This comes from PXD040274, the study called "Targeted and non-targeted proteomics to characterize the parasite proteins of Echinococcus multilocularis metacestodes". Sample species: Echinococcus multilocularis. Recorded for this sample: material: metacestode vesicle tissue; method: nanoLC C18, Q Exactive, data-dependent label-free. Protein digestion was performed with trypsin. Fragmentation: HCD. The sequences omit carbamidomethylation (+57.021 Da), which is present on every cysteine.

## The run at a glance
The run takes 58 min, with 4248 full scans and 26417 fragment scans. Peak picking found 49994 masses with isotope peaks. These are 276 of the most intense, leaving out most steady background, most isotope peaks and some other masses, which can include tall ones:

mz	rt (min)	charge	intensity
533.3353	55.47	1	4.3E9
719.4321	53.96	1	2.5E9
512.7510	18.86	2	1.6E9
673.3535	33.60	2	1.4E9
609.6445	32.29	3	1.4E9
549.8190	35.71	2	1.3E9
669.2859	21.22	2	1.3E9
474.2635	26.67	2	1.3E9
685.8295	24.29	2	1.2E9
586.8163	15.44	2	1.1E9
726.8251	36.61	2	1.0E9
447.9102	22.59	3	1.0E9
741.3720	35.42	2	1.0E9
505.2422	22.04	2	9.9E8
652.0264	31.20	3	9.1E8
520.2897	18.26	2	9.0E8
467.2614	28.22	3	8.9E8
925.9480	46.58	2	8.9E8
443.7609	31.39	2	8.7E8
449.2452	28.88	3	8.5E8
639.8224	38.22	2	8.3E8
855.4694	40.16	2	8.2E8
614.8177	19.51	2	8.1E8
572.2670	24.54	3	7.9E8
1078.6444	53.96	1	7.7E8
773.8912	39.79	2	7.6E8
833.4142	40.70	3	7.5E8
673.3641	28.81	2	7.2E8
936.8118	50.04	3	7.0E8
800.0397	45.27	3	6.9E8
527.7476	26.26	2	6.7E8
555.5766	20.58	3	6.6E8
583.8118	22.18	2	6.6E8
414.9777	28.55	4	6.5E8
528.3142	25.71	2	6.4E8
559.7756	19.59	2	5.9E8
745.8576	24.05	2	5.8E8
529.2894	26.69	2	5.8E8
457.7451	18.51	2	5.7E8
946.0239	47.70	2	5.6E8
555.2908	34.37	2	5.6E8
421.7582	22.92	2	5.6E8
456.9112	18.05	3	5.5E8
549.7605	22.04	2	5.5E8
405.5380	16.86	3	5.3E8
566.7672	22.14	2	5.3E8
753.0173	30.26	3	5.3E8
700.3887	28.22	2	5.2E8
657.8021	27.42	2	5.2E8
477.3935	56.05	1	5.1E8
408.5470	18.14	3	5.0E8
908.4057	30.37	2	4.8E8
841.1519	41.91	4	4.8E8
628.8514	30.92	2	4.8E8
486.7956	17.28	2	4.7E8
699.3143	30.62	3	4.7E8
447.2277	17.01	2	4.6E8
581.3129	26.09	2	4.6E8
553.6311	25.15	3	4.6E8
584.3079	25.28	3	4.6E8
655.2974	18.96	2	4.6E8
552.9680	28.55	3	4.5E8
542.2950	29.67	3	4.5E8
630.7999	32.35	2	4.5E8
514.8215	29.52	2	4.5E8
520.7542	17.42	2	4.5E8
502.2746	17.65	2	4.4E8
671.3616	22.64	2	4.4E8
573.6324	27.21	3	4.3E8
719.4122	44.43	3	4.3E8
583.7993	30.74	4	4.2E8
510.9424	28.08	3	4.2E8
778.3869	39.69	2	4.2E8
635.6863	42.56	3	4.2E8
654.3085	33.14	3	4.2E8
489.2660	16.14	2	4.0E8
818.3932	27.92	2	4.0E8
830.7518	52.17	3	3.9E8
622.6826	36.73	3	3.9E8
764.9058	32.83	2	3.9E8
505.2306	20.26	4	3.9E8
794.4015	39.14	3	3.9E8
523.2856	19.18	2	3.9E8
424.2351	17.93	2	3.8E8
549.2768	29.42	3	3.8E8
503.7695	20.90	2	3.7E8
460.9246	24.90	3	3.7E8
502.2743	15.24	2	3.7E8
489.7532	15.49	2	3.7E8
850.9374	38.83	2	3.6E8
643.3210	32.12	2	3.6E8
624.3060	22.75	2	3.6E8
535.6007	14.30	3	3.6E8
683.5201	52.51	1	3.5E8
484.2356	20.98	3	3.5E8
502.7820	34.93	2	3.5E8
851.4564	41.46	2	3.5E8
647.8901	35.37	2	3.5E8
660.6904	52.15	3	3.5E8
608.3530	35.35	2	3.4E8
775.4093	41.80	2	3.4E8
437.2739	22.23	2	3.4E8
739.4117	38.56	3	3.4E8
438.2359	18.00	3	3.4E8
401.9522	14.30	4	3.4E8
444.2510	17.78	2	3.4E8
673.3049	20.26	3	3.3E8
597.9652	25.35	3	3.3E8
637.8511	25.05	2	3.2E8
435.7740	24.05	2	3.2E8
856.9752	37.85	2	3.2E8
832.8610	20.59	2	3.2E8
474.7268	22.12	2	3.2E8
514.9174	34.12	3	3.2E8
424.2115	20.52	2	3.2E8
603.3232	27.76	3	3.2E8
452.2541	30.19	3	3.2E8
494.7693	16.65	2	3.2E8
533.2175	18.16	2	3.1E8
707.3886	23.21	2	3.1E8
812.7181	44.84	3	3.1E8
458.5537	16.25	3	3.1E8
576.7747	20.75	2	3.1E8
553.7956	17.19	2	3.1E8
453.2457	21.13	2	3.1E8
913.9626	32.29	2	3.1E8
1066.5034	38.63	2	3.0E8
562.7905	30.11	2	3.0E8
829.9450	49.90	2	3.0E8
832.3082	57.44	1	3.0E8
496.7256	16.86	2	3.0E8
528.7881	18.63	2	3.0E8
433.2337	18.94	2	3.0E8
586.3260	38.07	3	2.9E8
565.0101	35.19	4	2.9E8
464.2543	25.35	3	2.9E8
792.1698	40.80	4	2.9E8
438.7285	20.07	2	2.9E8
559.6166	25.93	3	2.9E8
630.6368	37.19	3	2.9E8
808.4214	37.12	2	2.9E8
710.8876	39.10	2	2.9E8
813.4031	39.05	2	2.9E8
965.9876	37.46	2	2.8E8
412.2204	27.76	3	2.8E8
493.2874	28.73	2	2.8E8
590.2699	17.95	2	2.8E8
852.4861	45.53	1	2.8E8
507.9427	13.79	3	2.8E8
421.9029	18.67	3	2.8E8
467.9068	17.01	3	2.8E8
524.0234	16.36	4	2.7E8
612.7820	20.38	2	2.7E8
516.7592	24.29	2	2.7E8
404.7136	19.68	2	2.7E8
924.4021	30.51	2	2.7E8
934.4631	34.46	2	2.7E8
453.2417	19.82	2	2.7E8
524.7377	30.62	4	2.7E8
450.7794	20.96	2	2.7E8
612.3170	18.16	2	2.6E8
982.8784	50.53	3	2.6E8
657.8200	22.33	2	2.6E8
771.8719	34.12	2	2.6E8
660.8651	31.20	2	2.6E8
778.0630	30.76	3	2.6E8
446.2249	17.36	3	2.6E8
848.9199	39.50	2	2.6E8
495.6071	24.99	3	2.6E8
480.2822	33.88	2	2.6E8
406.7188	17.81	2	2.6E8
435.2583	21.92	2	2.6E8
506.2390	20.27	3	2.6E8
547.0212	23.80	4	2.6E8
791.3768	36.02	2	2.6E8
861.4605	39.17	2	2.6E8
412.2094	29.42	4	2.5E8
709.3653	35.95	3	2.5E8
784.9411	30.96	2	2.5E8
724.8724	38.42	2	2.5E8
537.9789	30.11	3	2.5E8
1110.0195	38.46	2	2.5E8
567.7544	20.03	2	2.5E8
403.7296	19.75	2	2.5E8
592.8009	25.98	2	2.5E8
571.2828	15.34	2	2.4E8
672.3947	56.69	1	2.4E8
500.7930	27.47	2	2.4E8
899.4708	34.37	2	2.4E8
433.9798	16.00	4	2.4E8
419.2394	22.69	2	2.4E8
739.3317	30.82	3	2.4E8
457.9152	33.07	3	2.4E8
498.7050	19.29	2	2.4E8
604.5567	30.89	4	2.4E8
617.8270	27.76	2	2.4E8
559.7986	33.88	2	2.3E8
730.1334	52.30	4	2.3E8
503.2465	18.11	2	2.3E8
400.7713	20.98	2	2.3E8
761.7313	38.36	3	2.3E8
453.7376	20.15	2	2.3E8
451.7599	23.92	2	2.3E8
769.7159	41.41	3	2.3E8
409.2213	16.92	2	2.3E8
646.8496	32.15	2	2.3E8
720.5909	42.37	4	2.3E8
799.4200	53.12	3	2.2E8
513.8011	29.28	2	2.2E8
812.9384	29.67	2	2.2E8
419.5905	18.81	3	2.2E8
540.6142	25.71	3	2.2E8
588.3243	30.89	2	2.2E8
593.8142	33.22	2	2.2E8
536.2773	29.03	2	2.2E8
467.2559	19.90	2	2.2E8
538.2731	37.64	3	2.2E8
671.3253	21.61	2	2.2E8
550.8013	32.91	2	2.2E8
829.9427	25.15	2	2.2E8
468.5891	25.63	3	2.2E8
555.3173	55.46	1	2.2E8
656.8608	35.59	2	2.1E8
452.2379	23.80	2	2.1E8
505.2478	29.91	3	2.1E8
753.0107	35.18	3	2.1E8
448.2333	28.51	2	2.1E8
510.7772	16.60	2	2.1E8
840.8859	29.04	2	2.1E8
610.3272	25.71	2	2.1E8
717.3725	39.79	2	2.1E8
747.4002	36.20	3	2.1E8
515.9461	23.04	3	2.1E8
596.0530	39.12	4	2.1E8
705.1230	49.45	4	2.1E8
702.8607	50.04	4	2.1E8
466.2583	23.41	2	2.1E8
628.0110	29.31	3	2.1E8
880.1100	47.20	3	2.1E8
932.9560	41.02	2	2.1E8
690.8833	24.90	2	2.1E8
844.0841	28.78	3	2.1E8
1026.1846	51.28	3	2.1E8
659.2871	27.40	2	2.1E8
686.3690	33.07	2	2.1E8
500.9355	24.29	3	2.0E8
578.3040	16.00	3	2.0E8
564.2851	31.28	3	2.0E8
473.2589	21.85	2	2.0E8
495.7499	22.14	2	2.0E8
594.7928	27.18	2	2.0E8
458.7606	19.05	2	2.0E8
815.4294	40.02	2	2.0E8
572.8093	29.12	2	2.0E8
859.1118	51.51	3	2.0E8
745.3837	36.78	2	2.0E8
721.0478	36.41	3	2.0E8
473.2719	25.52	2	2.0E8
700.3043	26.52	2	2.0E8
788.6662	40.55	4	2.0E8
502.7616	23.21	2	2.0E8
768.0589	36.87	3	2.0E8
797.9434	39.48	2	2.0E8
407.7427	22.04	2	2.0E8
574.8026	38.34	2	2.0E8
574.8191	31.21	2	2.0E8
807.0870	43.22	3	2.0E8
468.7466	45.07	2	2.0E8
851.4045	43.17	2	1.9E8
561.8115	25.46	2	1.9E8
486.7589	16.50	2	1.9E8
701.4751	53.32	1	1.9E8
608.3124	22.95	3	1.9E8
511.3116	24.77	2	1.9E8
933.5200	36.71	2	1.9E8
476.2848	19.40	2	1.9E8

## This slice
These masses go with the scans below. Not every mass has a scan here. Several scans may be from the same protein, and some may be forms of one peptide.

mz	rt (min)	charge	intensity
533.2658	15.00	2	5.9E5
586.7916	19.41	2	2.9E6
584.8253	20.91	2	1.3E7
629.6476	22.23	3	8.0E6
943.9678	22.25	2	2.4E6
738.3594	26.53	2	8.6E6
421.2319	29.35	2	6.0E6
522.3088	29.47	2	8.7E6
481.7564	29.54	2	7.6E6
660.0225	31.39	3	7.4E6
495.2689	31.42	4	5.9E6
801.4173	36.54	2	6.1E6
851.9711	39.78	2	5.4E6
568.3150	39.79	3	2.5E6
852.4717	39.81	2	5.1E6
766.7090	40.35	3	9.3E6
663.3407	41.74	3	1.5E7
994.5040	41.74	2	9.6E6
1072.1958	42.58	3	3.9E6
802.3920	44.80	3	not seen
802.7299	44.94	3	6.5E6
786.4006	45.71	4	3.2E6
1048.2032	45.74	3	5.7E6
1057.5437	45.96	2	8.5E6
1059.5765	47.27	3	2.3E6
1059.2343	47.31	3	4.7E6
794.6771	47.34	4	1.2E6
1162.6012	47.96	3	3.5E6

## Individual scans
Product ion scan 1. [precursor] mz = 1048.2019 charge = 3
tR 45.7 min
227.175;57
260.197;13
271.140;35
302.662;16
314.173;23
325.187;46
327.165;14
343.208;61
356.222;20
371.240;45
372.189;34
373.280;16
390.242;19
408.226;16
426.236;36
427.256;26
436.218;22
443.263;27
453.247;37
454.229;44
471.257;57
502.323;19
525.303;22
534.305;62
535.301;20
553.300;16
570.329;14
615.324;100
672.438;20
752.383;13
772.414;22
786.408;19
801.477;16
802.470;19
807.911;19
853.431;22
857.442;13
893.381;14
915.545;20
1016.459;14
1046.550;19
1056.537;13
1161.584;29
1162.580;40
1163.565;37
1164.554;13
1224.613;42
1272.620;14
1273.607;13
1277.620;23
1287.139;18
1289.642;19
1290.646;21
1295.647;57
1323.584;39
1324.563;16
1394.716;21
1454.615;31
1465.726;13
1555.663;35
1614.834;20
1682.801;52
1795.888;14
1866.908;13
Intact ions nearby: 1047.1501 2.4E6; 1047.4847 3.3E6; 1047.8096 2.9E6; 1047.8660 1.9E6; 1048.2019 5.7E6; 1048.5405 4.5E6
Peak identities: 615.324 is y5; 752.383 is y6 +H; 853.431 is y7 +T; 1224.613 is y11; 1295.647 is y12 +A; 1394.716 is y13 +V; 1682.801 is y16 +GCA; 1795.888 is y17 +I; 1866.908 is y18 +A; 372.189 is b4; 471.257 is b5 +V; 570.329 is b6 +V; 1277.620 is y12-H2O; 453.247 is b5-H2O; 454.229 is b5-NH3; 553.300 is b6-NH3; 443.263 is a5; 271.140 is GNV internal
Sequences that fit:
* SLGNVVFGETSIAAIGCAVAGNTVTHPNWAK at M+1	90%

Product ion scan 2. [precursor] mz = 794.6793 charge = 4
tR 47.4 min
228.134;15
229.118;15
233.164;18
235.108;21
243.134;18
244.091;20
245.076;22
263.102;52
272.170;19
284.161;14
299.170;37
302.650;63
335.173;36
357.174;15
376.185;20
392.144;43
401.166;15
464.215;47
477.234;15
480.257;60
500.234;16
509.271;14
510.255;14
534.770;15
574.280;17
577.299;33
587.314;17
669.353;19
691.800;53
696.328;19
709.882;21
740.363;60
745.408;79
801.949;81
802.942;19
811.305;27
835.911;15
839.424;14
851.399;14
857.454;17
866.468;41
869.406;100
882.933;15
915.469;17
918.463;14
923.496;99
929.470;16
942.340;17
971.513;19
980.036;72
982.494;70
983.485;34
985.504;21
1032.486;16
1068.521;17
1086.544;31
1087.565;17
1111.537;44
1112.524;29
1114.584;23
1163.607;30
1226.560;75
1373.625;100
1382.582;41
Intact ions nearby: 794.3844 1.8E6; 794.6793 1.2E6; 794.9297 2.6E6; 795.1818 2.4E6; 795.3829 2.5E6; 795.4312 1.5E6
Peak identities: 480.257 is y4; 696.328 is y6 +TD; 1163.607 is y11; 709.882 is y13 2+ +VR; 745.408 is y14 2+ +A; 801.949 is y15 2+ +I; 866.468 is y16 2+ +E; 923.496 is y17 2+ +N; 980.036 is y18 2+ +I; 574.280 is b7; 857.454 is y16-H2O 2+; 971.513 is y18-NH3 2+; 669.353 is b8-H2O; 985.504 is b12-H2O; 1086.544 is b13-H2O; 228.134 is LGG internal; 357.174 is INE internal
Sequences that fit:
* TGSGASLLGGTTTIINEIAVRPGLSITDAYAR	90%
Further peaks fit a co-eluting peptide: TLFDEIEYIEGMK, charge 2, m/z 794.38; its peaks: 335.173 is y3; 464.215 is y4; 477.234 is b4; 577.299 is y5; 740.363 is y6; 869.406 is y7; 982.494 is y8; 1111.537 is y9; 1226.560 is y10; 1373.625 is y11

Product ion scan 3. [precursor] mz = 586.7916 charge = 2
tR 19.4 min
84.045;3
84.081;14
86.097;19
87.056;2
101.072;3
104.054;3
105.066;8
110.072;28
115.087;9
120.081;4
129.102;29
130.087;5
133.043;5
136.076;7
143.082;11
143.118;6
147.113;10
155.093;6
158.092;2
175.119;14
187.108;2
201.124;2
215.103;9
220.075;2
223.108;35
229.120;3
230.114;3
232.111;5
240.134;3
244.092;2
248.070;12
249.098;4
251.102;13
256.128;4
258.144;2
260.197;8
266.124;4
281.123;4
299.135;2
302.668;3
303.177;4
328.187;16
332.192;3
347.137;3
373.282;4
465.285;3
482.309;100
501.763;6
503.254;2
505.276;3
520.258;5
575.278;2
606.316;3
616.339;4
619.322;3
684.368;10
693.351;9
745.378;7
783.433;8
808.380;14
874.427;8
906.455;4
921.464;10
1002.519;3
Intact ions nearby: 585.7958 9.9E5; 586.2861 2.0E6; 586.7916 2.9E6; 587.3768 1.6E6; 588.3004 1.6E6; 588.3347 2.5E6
Peak identities: 175.119 is y1 +R; 482.309 is y4 +PPI; 684.368 is y6 +SD; 783.433 is y7 +V; 143.082 is b2 +AA; 230.114 is b3 +S; 158.092 is y1-NH3; 465.285 is y4-NH3; 115.087 is a2; 347.137 is SCV internal; 86.097 is imm L/I; 133.043 is imm C(cam)
Sequences that fit:
* AASCVSDPPIR	99%

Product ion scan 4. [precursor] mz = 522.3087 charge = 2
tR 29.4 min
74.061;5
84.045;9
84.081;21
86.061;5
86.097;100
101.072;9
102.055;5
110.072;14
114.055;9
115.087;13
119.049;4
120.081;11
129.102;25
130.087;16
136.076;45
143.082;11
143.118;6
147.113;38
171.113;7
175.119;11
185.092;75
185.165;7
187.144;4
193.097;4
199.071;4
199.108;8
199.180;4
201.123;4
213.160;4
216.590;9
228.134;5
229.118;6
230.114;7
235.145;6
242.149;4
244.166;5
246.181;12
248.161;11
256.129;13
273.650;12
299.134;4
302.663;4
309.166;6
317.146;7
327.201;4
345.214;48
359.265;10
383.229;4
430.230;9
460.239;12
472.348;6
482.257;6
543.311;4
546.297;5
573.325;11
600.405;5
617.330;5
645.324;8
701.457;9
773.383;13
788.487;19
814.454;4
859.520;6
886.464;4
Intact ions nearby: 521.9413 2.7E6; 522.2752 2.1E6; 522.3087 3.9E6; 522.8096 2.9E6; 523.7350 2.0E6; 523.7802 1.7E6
Peak identities: 147.113 is y1 +K; 246.181 is y2 +V; 359.265 is y3 +L; 472.348 is y4 +I; 600.405 is y5 +Q; 701.457 is y6 +T; 788.487 is y7 +S; 859.520 is y8 +A; 114.055 is b1 +[Acetyl]-A; 185.092 is b2 +A; 256.129 is b3 +A; 129.102 is y1-H2O; 130.087 is y1-NH3; 86.061 is a1; 228.134 is a3; 115.087 is AA-CO internal; 143.082 is AA internal; 185.165 is LV-CO internal; 213.160 is LV internal; 230.114 is TQ internal; 242.149 is QI internal; 299.134 is STQ-H2O internal; 317.146 is STQ internal; 430.230 is STQI internal; 74.061 is imm T; 84.045 is imm Q-NH3; 84.081 is imm K-NH3; 86.097 is imm L/I; 101.072 is imm Q
Sequences that fit:
* [Acetyl]-AAASTQILVK	99%

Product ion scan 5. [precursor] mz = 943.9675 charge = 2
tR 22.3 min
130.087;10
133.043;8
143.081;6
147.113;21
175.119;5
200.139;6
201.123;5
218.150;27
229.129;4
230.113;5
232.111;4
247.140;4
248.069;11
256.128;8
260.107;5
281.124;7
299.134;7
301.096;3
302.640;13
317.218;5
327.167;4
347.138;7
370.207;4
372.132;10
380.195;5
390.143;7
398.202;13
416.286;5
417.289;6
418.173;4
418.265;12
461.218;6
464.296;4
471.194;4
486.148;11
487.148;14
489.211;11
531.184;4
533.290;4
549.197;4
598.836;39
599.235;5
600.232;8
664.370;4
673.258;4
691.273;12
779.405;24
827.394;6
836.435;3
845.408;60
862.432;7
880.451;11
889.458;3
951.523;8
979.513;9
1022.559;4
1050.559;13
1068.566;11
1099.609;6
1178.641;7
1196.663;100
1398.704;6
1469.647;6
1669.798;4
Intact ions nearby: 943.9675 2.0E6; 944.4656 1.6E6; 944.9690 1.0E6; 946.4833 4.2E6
Compared with scan 3, this peptide measures about 714.35 Da heavier. Shared peaks include scan 3's b2 and b3. Shifted by that mass: that scan's y4 to 1196.663 (y11 here).
Peak identities: 147.113 is y1 +K; 218.150 is y2 +A; 317.218 is y3 +V; 418.265 is y4 +T; 533.290 is y5 +D; 1099.609 is y10; 1196.663 is y11 +P; 598.836 is y11 2+; 143.081 is b2 +AA; 230.113 is b3 +S; 390.143 is b4 +C; 489.211 is b5 +V; 691.273 is b7 +SD; 130.087 is y1-NH3; 200.139 is y2-H2O; 201.123 is y2-NH3; 1178.641 is y11-H2O; 372.132 is b4-H2O; 673.258 is b7-H2O; 461.218 is a5; 232.111 is CV-CO internal; 248.069 is SC internal; 260.107 is CV internal; 347.138 is SCV internal; 418.173 is ASCV internal; 464.296 is PPIR internal; 133.043 is imm C(cam)
Sequences that fit:
* AASCVSDPPIRAEDTVAK	99%

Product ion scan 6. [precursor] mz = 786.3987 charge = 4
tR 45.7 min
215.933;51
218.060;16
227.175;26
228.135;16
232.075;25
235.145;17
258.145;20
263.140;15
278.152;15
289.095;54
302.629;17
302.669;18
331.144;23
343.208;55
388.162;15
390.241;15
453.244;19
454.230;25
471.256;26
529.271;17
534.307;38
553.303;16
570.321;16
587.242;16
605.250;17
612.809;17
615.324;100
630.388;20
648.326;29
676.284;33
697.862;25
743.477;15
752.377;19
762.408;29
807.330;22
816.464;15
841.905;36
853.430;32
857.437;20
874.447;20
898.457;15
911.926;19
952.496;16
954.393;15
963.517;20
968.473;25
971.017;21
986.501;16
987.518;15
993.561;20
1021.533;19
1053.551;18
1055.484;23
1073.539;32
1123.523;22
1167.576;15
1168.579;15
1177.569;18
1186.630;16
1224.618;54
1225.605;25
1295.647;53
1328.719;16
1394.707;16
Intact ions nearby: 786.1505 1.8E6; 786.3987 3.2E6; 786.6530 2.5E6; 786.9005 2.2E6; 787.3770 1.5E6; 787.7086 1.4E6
Peak identities: 615.324 is y5; 752.377 is y6 +H; 853.430 is y7 +T; 952.496 is y8 +V; 1053.551 is y9 +T; 1167.576 is y10 +N; 1224.618 is y11 +G; 612.809 is y11 2+; 1295.647 is y12 +A; 648.326 is y12 2+; 1394.707 is y13 +V; 697.862 is y13 2+; 841.905 is y16 2+ +GCA; 898.457 is y17 2+ +I; 258.145 is b3 +SLG; 471.256 is b5 +NV; 570.321 is b6 +V; 453.244 is b5-H2O; 454.230 is b5-NH3; 553.303 is b6-NH3; 986.501 is b10-H2O; 1073.539 is b11-H2O; 218.060 is GC internal; 228.135 is VAG internal; 232.075 is CA internal; 289.095 is GCA internal; 331.144 is IGC internal; 388.162 is GCAV internal; 1168.579 is y10 M+1
Sequences that fit:
* SLGNVVFGETSIAAIGCAVAGNTVTHPNWAK at M+1	90%

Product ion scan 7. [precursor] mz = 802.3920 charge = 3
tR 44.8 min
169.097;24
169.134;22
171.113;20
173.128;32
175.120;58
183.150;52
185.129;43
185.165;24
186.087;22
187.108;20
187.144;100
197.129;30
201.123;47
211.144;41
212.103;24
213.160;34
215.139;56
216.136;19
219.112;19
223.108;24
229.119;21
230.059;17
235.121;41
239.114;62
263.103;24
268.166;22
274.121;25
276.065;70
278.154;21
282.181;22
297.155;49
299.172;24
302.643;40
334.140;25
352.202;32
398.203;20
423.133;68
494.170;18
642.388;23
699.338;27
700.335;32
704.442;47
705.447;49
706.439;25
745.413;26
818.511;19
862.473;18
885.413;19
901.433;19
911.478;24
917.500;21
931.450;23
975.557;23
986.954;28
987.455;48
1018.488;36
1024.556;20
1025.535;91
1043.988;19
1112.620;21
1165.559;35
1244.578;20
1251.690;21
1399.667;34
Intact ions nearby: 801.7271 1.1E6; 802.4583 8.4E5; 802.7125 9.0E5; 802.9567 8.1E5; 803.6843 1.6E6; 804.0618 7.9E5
Peak identities: 278.154 is y2 +MK; 931.450 is y8; 1018.488 is y9 +S; 1165.559 is y10 +F; 1399.667 is y12 +PH; 700.335 is y12 2+; 276.065 is b2 +CD; 423.133 is b3 +F; 494.170 is b4 +A
Sequences that fit:
* CDFALVLSVPHFSPEIANEMK at M+1	90%

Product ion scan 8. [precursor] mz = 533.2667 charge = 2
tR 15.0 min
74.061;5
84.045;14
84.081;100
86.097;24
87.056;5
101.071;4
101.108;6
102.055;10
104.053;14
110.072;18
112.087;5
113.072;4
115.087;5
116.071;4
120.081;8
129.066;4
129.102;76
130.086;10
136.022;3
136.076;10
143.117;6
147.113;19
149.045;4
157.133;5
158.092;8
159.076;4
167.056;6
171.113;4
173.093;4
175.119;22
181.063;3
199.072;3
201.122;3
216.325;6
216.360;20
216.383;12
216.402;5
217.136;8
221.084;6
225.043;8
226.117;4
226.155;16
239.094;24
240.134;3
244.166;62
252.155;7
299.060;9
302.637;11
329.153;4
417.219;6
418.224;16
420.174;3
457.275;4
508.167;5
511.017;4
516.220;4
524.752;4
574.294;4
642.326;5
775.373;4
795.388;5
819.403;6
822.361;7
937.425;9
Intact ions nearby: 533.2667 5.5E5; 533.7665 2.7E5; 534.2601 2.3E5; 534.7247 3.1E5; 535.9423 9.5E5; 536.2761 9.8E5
Peak identities: 147.113 is y1 +K; 244.166 is y2 +P; 457.275 is y4 +NV; 937.425 is y8; 822.361 is b7; 129.102 is y1-H2O; 130.086 is y1-NH3; 226.155 is y2-H2O; 101.108 is a1; 524.752 is precursor-NH3 2+; 84.081 is imm K-NH3; 87.056 is imm N; 136.076 is imm Y
Sequences that fit:
* KSDYDNVPK	99%

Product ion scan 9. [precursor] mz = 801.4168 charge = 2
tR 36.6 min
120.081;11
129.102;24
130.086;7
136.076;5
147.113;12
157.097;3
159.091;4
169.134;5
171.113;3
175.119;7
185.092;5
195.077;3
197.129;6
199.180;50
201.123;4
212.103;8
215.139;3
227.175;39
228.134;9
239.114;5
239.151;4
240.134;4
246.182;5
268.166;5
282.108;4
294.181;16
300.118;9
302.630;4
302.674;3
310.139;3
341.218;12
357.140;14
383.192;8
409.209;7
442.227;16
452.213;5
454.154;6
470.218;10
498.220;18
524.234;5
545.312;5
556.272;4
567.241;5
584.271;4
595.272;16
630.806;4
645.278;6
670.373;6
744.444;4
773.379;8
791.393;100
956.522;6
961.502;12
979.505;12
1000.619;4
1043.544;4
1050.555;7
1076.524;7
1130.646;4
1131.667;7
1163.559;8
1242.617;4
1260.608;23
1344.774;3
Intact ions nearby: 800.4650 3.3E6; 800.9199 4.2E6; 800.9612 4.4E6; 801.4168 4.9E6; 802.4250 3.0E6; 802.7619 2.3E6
Peak identities: 147.113 is y1 +K; 294.181 is y2 +F; 409.209 is y3 +D; 524.234 is y4 +D; 595.272 is y5 +A; 791.393 is y7 +PV; 961.502 is y9 +GI; 1076.524 is y10 +D; 1163.559 is y11 +S; 1260.608 is y12 +P; 630.806 is y12 2+; 227.175 is b2 +LL; 341.218 is b3 +N; 129.102 is y1-H2O; 130.086 is y1-NH3; 773.379 is y7-H2O; 199.180 is a2; 157.097 is PS-CO internal; 169.134 is PV-CO internal; 171.113 is GI internal; 185.092 is PS internal; 197.129 is PV internal; 212.103 is NP internal; 228.134 is LN internal; 268.166 is GIP internal; 282.108 is PSD-H2O internal; 300.118 is PSD internal; 357.140 is PSDG internal; 383.192 is DGIP internal; 498.220 is PVADD internal; 120.081 is imm F
Sequences that fit:
* LLNPSDGIPVADDFK at M+1	99%

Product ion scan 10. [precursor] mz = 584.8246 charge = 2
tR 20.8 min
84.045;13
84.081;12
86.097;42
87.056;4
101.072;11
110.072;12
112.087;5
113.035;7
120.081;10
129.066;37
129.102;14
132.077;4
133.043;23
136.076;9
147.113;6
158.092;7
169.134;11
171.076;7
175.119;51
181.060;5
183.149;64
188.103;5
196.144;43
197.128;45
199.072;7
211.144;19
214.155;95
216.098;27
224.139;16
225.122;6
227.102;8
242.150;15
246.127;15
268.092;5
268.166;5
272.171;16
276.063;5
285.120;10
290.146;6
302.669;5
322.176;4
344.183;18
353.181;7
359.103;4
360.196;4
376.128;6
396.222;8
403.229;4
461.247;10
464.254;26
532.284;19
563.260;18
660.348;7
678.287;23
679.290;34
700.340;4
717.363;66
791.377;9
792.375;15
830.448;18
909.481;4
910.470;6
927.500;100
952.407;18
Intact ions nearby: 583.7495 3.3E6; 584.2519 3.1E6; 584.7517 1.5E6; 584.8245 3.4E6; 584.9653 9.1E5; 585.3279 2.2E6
Peak identities: 175.119 is y1 +R; 360.196 is y4 +AGG; 461.247 is y5 +T; 532.284 is y6 +A; 660.348 is y7 +Q; 717.363 is y8 +G; 830.448 is y9 +I; 927.500 is y10 +P; 464.254 is y10 2+; 242.150 is b2 +QI; 158.092 is y1-NH3; 700.340 is y8-NH3; 910.470 is y10-NH3; 224.139 is b2-H2O; 225.122 is b2-NH3; 322.176 is b3-NH3; 101.072 is a1; 214.155 is a2; 129.066 is AG internal; 183.149 is IP-CO internal; 211.144 is IP internal; 268.166 is PIG internal; 396.222 is PIGQ internal; 84.045 is imm Q-NH3; 86.097 is imm L/I; 112.087 is imm R-NH3
Sequences that fit:
* QIPIGQATAGGR	99%
Further peaks fit a co-eluting peptide: TNCIDCLDR, charge 2, m/z 583.75; its peaks: 216.098 is b2; 290.146 is y2; 376.128 is b3; 403.229 is y3; 563.260 is y4; 678.287 is y5; 791.377 is y6

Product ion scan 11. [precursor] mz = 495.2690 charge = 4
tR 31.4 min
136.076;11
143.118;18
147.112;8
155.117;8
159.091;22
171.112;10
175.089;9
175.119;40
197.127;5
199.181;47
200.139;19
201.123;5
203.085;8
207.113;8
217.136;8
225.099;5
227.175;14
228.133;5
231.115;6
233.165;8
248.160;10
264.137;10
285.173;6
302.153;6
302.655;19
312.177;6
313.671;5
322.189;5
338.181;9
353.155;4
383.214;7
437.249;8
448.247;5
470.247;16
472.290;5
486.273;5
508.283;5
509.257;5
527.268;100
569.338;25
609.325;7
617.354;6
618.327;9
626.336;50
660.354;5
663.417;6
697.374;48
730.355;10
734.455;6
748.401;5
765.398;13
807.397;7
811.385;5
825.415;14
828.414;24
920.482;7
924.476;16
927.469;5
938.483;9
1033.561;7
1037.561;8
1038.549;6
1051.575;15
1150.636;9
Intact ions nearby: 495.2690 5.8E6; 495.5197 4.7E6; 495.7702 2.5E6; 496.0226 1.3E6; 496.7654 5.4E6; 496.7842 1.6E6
Peak identities: 175.119 is y1 +R; 312.177 is y2 +H; 383.214 is y3 +A; 470.247 is y4 +S; 527.268 is y5 +G; 264.137 is y5 2+; 626.336 is y6 +V; 313.671 is y6 2+; 697.374 is y7 +A; 828.414 is y8 +M; 227.175 is b2 +IL; 663.417 is b6; 734.455 is b7 +A; 1051.575 is b10 +TSE; 1150.636 is b11 +V; 509.257 is y5-H2O; 811.385 is y8-NH3; 924.476 is y18-NH3 2+; 1033.561 is b10-H2O; 199.181 is a2; 143.118 is VA-CO internal; 171.112 is VA internal; 175.089 is MA-CO internal; 201.123 is LS internal; 203.085 is MA internal; 225.099 is SH internal; 228.133 is AVG internal; 231.115 is VM internal; 302.153 is VMA internal; 338.181 is LSH internal; 353.155 is GSAH internal; 437.249 is LSHV internal
Sequences that fit:
* ILLSHVATSEVMAVGSAHR	99%

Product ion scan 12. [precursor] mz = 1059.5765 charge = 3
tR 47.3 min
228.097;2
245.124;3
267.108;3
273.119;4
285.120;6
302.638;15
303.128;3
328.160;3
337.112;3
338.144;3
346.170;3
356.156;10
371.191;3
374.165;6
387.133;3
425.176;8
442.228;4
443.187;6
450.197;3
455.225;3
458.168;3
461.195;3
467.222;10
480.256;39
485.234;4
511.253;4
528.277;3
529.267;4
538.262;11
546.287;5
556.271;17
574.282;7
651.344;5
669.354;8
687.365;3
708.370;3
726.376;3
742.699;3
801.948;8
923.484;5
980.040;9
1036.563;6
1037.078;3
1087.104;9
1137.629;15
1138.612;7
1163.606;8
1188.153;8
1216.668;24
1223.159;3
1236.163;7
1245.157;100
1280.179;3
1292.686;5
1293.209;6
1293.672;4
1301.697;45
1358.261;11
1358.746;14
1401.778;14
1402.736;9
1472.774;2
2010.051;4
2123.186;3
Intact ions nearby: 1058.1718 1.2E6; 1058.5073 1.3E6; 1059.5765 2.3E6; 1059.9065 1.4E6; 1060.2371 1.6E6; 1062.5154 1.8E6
Peak identities: 480.256 is y4; 1163.606 is y11; 801.948 is y15 2+; 923.484 is y17 2+ +NE; 980.040 is y18 2+ +I; 1036.563 is y19 2+ +I; 1087.104 is y20 2+ +T; 1137.629 is y21 2+ +T; 1188.153 is y22 2+ +T; 1216.668 is y23 2+ +G; 1245.157 is y24 2+ +G; 1301.697 is y25 2+ +L; 1358.261 is y26 2+ +L; 1401.778 is y27 2+ +S; 303.128 is b4; 374.165 is b5 +A; 461.195 is b6 +S; 574.282 is b7 +L; 687.365 is b8 +L; 651.344 is y12-H2O 2+; 1472.774 is y14-NH3; 1236.163 is y24-H2O 2+; 1292.686 is y25-H2O 2+; 1293.209 is y25-NH3 2+; 228.097 is b3-H2O; 285.120 is b4-H2O; 356.156 is b5-H2O; 443.187 is b6-H2O; 556.271 is b7-H2O; 669.354 is b8-H2O; 726.376 is b9-H2O; 346.170 is a5; 546.287 is a7; 273.119 is GSGA internal
Sequences that fit:
* TGSGASLLGGTTTIINEIAVRPGLSITDAYAR at M+1	90%

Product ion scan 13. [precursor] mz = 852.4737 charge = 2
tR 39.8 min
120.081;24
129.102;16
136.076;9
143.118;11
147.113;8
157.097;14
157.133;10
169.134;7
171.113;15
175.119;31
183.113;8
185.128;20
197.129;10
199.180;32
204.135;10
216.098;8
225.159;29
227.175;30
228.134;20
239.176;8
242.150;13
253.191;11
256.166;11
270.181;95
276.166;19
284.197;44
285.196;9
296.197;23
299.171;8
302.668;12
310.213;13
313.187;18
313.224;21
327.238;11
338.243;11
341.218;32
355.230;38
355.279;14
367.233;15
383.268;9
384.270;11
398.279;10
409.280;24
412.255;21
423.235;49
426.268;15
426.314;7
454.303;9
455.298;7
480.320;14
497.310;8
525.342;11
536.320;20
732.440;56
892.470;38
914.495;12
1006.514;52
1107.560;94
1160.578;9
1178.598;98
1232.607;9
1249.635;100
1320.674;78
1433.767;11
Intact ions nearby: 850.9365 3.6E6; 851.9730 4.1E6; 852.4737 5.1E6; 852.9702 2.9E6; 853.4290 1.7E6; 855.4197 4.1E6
Peak identities: 175.119 is y1 +R; 276.166 is y2 +T; 423.235 is y3 +F; 536.320 is y4 +I; 732.440 is y6 +PV; 892.470 is y7 +C; 1006.514 is y8 +N; 1107.560 is y9 +T; 1178.598 is y10 +A; 1249.635 is y11 +A; 1320.674 is y12 +A; 1433.767 is y13 +L; 157.097 is b2 +VG; 270.181 is b3 +L; 383.268 is b4 +L; 454.303 is b5 +A; 525.342 is b6 +A; 1160.578 is y10-H2O; 1232.607 is y11-NH3; 129.102 is a2; 143.118 is GL-CO internal; 157.133 is LA-CO internal; 169.134 is PV-CO internal; 171.113 is GL internal; 185.128 is LA internal; 197.129 is PV internal; 199.180 is LL-CO internal; 216.098 is TN internal; 227.175 is LL internal; 256.166 is LAA internal; 284.197 is GLL internal; 310.213 is PVI internal; 120.081 is imm F
Sequences that fit:
* VGLLAAATNCPVIFTR at M+1	99%

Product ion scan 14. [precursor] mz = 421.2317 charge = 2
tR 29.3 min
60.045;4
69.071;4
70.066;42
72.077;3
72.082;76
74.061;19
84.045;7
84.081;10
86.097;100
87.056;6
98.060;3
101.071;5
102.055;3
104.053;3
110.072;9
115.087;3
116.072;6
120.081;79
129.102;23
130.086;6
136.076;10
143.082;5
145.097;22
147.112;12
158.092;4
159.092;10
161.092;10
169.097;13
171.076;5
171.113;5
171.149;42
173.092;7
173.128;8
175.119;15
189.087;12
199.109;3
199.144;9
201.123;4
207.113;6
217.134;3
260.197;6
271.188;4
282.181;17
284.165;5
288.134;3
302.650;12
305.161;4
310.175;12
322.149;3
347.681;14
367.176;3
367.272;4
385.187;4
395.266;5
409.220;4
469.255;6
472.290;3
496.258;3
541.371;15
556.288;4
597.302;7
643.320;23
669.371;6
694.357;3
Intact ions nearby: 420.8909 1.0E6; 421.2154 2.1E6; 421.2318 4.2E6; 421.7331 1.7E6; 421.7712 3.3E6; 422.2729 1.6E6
Peak identities: 175.119 is y1 +R; 409.220 is y3 +SF; 556.288 is y4 +F; 643.320 is y5 +S; 199.144 is b2 +VV; 158.092 is y1-NH3; 305.161 is y2-NH3; 171.149 is a2; 60.045 is imm S; 72.082 is imm V; 120.081 is imm F
Sequences that fit:
* VVSFSFR	95%

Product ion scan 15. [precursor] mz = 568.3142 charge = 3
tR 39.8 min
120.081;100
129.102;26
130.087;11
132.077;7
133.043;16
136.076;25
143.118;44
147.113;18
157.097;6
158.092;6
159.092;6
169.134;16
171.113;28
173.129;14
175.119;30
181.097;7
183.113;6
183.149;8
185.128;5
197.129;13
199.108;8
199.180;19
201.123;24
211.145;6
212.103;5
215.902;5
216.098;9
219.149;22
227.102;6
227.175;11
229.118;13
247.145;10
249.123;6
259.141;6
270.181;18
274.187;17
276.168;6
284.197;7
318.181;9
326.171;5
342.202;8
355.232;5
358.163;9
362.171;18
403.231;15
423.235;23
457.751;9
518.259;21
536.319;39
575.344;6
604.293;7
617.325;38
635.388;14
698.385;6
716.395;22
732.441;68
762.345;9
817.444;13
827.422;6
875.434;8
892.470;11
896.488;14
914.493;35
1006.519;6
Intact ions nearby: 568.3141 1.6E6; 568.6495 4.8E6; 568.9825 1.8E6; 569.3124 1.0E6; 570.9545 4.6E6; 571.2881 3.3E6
Peak identities: 175.119 is y1 +R; 276.168 is y2 +T; 423.235 is y3 +F; 536.319 is y4 +I; 635.388 is y5 +V; 732.441 is y6 +P; 892.470 is y7 +C; 1006.519 is y8 +N; 157.097 is b2 +VG; 270.181 is b3 +L; 158.092 is y1-NH3; 259.141 is y2-NH3; 129.102 is a2; 284.197 is GLL internal; 355.232 is GLLA internal; 120.081 is imm F; 133.043 is imm C(cam)
Sequences that fit:
* VGLLAAATNCPVIFTR	99%

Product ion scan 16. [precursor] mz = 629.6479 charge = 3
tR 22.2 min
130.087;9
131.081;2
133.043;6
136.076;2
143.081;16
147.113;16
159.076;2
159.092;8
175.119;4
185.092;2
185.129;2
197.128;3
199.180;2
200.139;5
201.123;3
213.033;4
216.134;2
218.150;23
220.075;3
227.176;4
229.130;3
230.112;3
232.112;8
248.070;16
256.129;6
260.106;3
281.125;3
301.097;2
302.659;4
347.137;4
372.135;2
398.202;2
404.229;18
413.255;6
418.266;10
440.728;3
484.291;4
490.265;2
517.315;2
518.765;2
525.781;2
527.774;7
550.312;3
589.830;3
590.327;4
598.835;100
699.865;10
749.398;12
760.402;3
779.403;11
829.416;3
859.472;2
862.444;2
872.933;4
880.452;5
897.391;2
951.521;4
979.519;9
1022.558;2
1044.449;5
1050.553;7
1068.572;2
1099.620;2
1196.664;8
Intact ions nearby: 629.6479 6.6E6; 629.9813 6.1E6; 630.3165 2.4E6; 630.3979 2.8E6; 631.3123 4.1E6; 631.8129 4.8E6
The same neutral mass as scan 5, at another charge and at about the same time. Recurring here: scan 5's b2, b3, y1, y2, y4, y10, y11 and y11 2+.
Peak identities: 147.113 is y1 +K; 218.150 is y2 +A; 418.266 is y4 +TV; 1099.620 is y10; 550.312 is y10 2+; 1196.664 is y11 +P; 598.835 is y11 2+; 699.865 is y13 2+ +SD; 749.398 is y14 2+ +V; 829.416 is y15 2+ +C; 872.933 is y16 2+ +S; 143.081 is b2 +AA; 230.112 is b3 +S; 130.087 is y1-NH3; 200.139 is y2-H2O; 201.123 is y2-NH3; 589.830 is y11-H2O 2+; 590.327 is y11-NH3 2+; 372.135 is b4-H2O; 131.081 is AS-CO internal; 159.076 is AS internal; 220.075 is SC-CO internal; 232.112 is CV-CO internal; 248.070 is SC internal; 260.106 is CV internal; 347.137 is SCV internal; 133.043 is imm C(cam)
Sequences that fit:
* AASCVSDPPIRAEDTVAK	99%

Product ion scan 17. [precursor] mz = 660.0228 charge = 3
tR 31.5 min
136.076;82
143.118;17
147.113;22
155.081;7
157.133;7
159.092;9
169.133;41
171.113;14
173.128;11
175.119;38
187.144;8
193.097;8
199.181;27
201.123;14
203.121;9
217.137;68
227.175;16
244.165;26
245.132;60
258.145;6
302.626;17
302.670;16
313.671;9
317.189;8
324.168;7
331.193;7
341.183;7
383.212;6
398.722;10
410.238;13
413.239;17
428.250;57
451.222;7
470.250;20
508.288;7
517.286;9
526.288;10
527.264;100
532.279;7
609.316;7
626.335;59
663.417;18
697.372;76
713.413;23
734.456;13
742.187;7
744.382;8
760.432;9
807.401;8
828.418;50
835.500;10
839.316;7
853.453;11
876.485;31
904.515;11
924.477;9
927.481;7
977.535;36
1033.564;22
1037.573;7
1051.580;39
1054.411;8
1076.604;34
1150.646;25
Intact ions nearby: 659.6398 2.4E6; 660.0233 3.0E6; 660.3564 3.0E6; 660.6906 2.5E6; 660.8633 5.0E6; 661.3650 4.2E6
The same neutral mass as scan 11, at another charge and at about the same time. Recurring here: that scan's y1, y3, y4, y5, y6, y6 2+, y7 and y8.
Peak identities: 175.119 is y1 +R; 383.212 is y3 +AH; 470.250 is y4 +S; 527.264 is y5 +G; 626.335 is y6 +V; 313.671 is y6 2+; 697.372 is y7 +A; 828.418 is y8 +M; 927.481 is y9 +V; 227.175 is b2 +IL; 663.417 is b6; 734.456 is b7 +A; 835.500 is b8 +T; 1051.580 is b10 +SE; 526.288 is b10 2+; 1150.646 is b11 +V; 609.316 is y6-NH3; 924.477 is y18-NH3 2+; 904.515 is b9-H2O; 1033.564 is b10-H2O; 517.286 is b10-H2O 2+; 199.181 is a2; 143.118 is VA-CO internal; 171.113 is VA internal; 173.128 is LS-CO internal; 201.123 is LS internal; 324.168 is SHV internal
Sequences that fit:
* ILLSHVATSEVMAVGSAHR	99%
Further peaks fit a co-eluting peptide: IMVTYSVVPSPK, charge 2, m/z 660.86; its peaks: 147.113 is y1; 244.165 is y2; 245.132 is b2; 428.250 is y4; 713.413 is y7; 876.485 is y8; 977.535 is y9

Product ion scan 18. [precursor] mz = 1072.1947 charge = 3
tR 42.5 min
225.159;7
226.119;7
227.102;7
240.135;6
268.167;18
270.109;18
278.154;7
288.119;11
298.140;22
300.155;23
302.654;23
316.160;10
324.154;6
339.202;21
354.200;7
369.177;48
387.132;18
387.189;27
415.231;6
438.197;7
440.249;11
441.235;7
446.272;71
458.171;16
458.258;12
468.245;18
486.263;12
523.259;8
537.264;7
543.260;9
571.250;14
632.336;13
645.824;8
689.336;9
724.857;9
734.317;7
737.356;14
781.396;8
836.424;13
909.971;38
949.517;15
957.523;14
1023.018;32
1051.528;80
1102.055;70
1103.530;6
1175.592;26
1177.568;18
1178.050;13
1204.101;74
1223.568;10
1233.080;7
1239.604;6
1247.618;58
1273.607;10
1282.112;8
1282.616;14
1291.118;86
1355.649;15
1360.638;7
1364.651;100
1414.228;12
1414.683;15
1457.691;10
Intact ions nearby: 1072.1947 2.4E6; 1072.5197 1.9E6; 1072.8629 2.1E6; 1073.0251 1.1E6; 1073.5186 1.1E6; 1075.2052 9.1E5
Peak identities: 446.272 is y4; 632.336 is y6 +AD; 645.824 is y11 2+; 689.336 is y12 2+ +S; 724.857 is y13 2+ +A; 781.396 is y14 2+ +L; 909.971 is y17 2+ +GSL; 1023.018 is y19 2+ +PE; 1051.528 is y20 2+ +G; 1102.055 is y21 2+ +T; 1175.592 is y22 2+ +F; 1204.101 is y23 2+ +G; 1247.618 is y24 2+ +S; 1291.118 is y25 2+ +S; 1364.651 is y26 2+ +F; 1457.691 is y28 2+ +SV; 300.155 is b3 +VAE; 387.189 is b4 +S; 486.263 is b5 +V; 1273.607 is y11-NH3; 1360.638 is y12-NH3; 1282.112 is y25-H2O 2+; 1355.649 is y26-H2O 2+; 369.177 is b4-H2O; 468.245 is b5-H2O; 1282.616 is b25-H2O 2+; 458.258 is a5; 227.102 is PE internal; 270.109 is AES-H2O internal; 288.119 is AES internal
Sequences that fit:
* VAESVFSSGFTGPEGSLLASPERFEADTVAR at M+1	99%

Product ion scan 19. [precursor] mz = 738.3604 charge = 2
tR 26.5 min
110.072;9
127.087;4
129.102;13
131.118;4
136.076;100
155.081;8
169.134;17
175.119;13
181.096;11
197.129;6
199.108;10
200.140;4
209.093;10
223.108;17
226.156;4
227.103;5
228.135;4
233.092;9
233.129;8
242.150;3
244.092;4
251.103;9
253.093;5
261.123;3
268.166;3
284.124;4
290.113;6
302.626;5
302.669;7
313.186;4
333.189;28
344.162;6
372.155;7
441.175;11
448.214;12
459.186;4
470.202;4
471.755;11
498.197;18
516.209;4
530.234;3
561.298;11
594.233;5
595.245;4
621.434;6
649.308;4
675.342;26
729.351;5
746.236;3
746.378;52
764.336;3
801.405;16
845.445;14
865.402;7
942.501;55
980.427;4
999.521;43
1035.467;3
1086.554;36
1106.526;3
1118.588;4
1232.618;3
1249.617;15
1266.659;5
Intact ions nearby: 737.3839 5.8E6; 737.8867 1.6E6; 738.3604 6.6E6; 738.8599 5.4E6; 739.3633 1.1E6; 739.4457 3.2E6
Peak identities: 175.119 is y1 +R; 333.189 is y3 +SA; 448.214 is y4 +D; 561.298 is y5 +L; 675.342 is y6 +N; 746.378 is y7 +A; 845.445 is y8 +V; 942.501 is y9 +P; 471.755 is y9 2+; 999.521 is y10 +G; 1086.554 is y11 +S; 1249.617 is y12 +Y; 227.103 is b2 +EP; 209.093 is b2-H2O; 372.155 is b3-H2O; 459.186 is b4-H2O; 516.209 is b5-H2O; 199.108 is a2; 729.351 is precursor-H2O 2+; 127.087 is GP-CO internal; 155.081 is GP internal; 169.134 is PV-CO internal; 197.129 is PV internal; 200.140 is NL-CO internal; 223.108 is YS-CO internal; 228.135 is NL internal; 233.092 is YS-H2O internal; 233.129 is PY-CO internal; 251.103 is YS internal; 261.123 is PY internal; 268.166 is PVA internal; 136.076 is imm Y
Sequences that fit:
* EPYSGPVANLDSAR	99%

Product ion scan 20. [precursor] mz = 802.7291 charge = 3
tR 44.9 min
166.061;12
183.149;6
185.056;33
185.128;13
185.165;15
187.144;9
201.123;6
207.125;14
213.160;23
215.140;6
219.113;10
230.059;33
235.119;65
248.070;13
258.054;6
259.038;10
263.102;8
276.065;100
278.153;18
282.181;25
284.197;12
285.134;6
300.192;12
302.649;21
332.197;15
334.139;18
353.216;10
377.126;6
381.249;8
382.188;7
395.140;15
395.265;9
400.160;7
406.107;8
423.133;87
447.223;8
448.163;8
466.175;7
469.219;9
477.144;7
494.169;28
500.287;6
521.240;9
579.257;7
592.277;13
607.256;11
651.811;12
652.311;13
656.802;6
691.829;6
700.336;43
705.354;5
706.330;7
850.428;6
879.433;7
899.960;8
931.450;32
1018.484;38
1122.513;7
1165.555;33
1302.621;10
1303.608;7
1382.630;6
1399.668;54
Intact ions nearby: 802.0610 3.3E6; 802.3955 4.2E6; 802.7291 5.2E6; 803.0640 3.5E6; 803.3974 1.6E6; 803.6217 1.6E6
Peak identities: 278.153 is y2 +MK; 521.240 is y4 +NE; 592.277 is y5 +A; 705.354 is y6 +I; 931.450 is y8 +PE; 1018.484 is y9 +S; 1165.555 is y10 +F; 1302.621 is y11 +H; 651.811 is y11 2+; 1399.668 is y12 +P; 700.336 is y12 2+; 276.065 is b2 +CD; 423.133 is b3 +F; 494.169 is b4 +A; 607.256 is b5 +L; 706.330 is b6 +V; 1382.630 is y12-NH3; 691.829 is y12-NH3 2+; 258.054 is b2-H2O; 248.070 is a2; 395.140 is a3; 466.175 is a4; 579.257 is a5; 185.128 is AL internal; 185.165 is LV-CO internal; 201.123 is LS internal; 207.125 is PH-CO internal; 213.160 is LV internal; 219.113 is FA internal; 235.119 is PH internal; 263.102 is DF internal; 282.181 is VLS-H2O internal; 284.197 is ALV internal; 285.134 is HF internal; 300.192 is VLS internal; 332.197 is FAL internal; 334.139 is DFA internal; 382.188 is PHF internal; 447.223 is DFAL internal; 469.219 is PHFS internal; 652.311 is y11 2+ M+1
Sequences that fit:
* CDFALVLSVPHFSPEIANEMK at M+2	99%

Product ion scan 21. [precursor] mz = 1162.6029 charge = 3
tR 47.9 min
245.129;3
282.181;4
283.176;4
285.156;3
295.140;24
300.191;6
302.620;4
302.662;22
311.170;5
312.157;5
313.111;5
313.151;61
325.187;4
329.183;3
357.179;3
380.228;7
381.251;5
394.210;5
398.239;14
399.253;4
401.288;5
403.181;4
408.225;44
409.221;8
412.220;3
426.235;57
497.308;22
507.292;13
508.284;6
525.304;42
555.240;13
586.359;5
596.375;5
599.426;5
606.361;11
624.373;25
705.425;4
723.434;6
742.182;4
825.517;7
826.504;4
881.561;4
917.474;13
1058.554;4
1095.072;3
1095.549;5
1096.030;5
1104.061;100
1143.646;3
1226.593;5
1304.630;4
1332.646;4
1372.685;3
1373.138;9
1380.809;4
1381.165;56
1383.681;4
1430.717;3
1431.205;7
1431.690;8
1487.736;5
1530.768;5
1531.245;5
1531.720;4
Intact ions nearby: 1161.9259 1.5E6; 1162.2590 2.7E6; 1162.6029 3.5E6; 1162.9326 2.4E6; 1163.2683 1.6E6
Peak identities: 401.288 is y3 +LLR; 599.426 is y5 +VV; 825.517 is y7 +PE; 917.474 is y15 2+; 1104.061 is y18 2+ +PFE; 1332.646 is y23 2+; 1381.165 is y24 2+ +P; 1430.717 is y25 2+ +V; 1530.768 is y27 2+ +SL; 624.373 is b6; 723.434 is b7 +V; 1095.549 is y18-NH3 2+; 1372.685 is y24-NH3 2+; 606.361 is b6-H2O; 705.425 is b7-H2O; 596.375 is a6; 282.181 is SLV-H2O internal; 285.156 is GLN internal; 295.140 is PQS-H2O internal; 300.191 is SLV internal; 311.170 is VPGG internal; 313.151 is PQS internal; 325.187 is VPQ internal; 329.183 is QSL internal; 412.220 is VPQS internal; 426.235 is PQSL internal; 525.304 is PQSLV internal; 555.240 is PGGVED internal
Sequences that fit:
* VVPQSLVPGGVEDPFEGLNCFTCRPEVVLLR at M+2	90%

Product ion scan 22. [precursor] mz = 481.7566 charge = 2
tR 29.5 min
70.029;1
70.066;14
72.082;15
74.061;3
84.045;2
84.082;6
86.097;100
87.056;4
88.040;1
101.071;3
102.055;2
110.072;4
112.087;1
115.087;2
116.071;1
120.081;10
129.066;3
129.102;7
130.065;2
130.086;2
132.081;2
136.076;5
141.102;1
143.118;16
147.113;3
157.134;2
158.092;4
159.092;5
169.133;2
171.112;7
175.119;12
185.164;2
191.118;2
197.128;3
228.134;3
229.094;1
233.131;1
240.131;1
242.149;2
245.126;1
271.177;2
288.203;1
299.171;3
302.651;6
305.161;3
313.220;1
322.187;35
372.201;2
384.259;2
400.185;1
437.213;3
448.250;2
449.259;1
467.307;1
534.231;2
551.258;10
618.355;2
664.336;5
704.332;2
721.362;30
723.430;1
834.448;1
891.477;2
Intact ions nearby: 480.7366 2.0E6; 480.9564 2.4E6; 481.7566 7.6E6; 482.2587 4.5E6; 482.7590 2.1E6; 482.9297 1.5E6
Peak identities: 175.119 is y1 +R; 322.187 is y2 +F; 437.213 is y3 +D; 551.258 is y4 +N; 664.336 is y5 +L; 721.362 is y6 +G; 834.448 is y7 +L; 891.477 is y8 +G; 129.066 is b2 +AG; 242.149 is b3 +L; 299.171 is b4 +G; 158.092 is y1-NH3; 305.161 is y2-NH3; 534.231 is y4-NH3; 704.332 is y6-NH3; 101.071 is a2; 271.177 is a4; 143.118 is GL-CO internal; 171.112 is GL internal; 228.134 is LN internal; 400.185 is GLND internal; 86.097 is imm L/I; 87.056 is imm N; 88.040 is imm D; 112.087 is imm R-NH3; 120.081 is imm F
Sequences that fit:
* AGLGLNDFR	99%

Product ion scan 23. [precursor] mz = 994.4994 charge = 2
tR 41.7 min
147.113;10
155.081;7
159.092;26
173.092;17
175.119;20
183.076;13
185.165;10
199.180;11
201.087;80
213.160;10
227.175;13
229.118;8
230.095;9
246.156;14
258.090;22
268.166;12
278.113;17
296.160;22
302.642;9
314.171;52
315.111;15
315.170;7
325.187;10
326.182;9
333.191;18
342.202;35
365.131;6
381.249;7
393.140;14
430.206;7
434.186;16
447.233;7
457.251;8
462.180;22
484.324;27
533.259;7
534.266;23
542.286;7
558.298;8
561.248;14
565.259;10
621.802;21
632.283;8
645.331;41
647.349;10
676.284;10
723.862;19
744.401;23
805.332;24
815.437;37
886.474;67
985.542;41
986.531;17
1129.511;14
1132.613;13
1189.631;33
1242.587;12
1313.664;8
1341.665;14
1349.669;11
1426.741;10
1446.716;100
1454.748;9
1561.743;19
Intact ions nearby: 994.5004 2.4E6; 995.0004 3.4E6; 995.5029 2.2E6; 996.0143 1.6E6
Peak identities: 175.119 is y1 +R; 246.156 is y2 +A; 457.251 is y4 +NP; 558.298 is y5 +T; 645.331 is y6 +S; 744.401 is y7 +V; 815.437 is y8 +A; 886.474 is y9 +A; 985.542 is y10 +V; 1132.613 is y11 +F; 1189.631 is y12 +G; 1349.669 is y13 +C; 1446.716 is y14 +P; 723.862 is y14 2+; 1561.743 is y15 +D; 201.087 is b2 +EA; 314.171 is b3 +L; 542.286 is b5 +LD; 326.182 is y3-NH3; 183.076 is b2-H2O; 296.160 is b3-H2O; 173.092 is a2; 199.180 is LL-CO internal; 227.175 is LL internal; 229.118 is LD internal; 230.095 is PC-CO internal; 258.090 is PC internal; 315.111 is PCG internal; 342.202 is LLD internal; 365.131 is CGF internal; 462.180 is PCGF internal; 561.248 is PCGFV internal; 632.283 is PCGFVA internal
Sequences that fit:
* EALLDPCGFVAAVSTNPAR	99%

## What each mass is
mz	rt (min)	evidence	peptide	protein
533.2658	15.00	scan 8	KSDYDNVPK	dihydropyrimidinase (A0A068YI05)
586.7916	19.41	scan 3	AASCVSDPPIR	dihydropyrimidinase (A0A068YI05)
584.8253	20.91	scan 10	QIPIGQATAGGR	dihydropyrimidinase (A0A068YI05)
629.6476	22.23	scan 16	AASCVSDPPIRAEDTVAK	dihydropyrimidinase (A0A068YI05)
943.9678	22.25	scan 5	AASCVSDPPIRAEDTVAK	dihydropyrimidinase (A0A068YI05)
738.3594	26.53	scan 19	EPYSGPVANLDSAR	dihydropyrimidinase (A0A068YI05)
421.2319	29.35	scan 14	VVSFSFR	dihydropyrimidinase (A0A068YI05)
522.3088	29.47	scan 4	[Acetyl]-AAASTQILVK	dihydropyrimidinase (A0A068YI05)
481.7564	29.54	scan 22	AGLGLNDFR	dihydropyrimidinase (A0A068YI05)
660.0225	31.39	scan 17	ILLSHVATSEVMAVGSAHR	dihydropyrimidinase (A0A068YI05)
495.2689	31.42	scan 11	ILLSHVATSEVMAVGSAHR	dihydropyrimidinase (A0A068YI05)
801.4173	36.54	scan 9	LLNPSDGIPVADDFK at M+1	dihydropyrimidinase (A0A068YI05)
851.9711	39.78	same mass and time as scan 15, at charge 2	VGLLAAATNCPVIFTR	dihydropyrimidinase (A0A068YI05)
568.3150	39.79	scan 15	VGLLAAATNCPVIFTR	dihydropyrimidinase (A0A068YI05)
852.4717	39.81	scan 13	VGLLAAATNCPVIFTR at M+1	dihydropyrimidinase (A0A068YI05)
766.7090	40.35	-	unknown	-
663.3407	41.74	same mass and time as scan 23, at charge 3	EALLDPCGFVAAVSTNPAR	dihydropyrimidinase (A0A068YI05)
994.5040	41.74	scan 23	EALLDPCGFVAAVSTNPAR	dihydropyrimidinase (A0A068YI05)
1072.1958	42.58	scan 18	VAESVFSSGFTGPEGSLLASPERFEADTVAR at M+1	dihydropyrimidinase (A0A068YI05)
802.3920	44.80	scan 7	CDFALVLSVPHFSPEIANEMK at M+1	dihydropyrimidinase (A0A068YI05)
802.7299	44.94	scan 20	CDFALVLSVPHFSPEIANEMK at M+2	dihydropyrimidinase (A0A068YI05)
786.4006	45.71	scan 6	SLGNVVFGETSIAAIGCAVAGNTVTHPNWAK at M+1	dihydropyrimidinase (A0A068YI05)
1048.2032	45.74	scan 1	SLGNVVFGETSIAAIGCAVAGNTVTHPNWAK at M+1	dihydropyrimidinase (A0A068YI05)
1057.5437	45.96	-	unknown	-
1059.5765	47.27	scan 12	TGSGASLLGGTTTIINEIAVRPGLSITDAYAR at M+1	dihydropyrimidinase (A0A068YI05)
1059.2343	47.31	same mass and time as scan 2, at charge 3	TGSGASLLGGTTTIINEIAVRPGLSITDAYAR	dihydropyrimidinase (A0A068YI05)
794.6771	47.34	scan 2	TGSGASLLGGTTTIINEIAVRPGLSITDAYAR	dihydropyrimidinase (A0A068YI05)
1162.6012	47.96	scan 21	VVPQSLVPGGVEDPFEGLNCFTCRPEVVLLR at M+2	dihydropyrimidinase (A0A068YI05)

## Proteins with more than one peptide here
- Scans 1, 2, 3, 4, 5, 6, 7, 8, 9, 10, 11, 12, 13, 14, 15, 16, 17, 18, 19, 20, 21, 22 and 23: 17 peptides of dihydropyrimidinase (EmuJ_000953200, A0A068YI05). These scans cover residues 2-11, 67-113, 124-144, 152-158, 206-252, 267-334, 342-362, 374-392, 420-450, 501-514 and 528-536 of its 567 residues.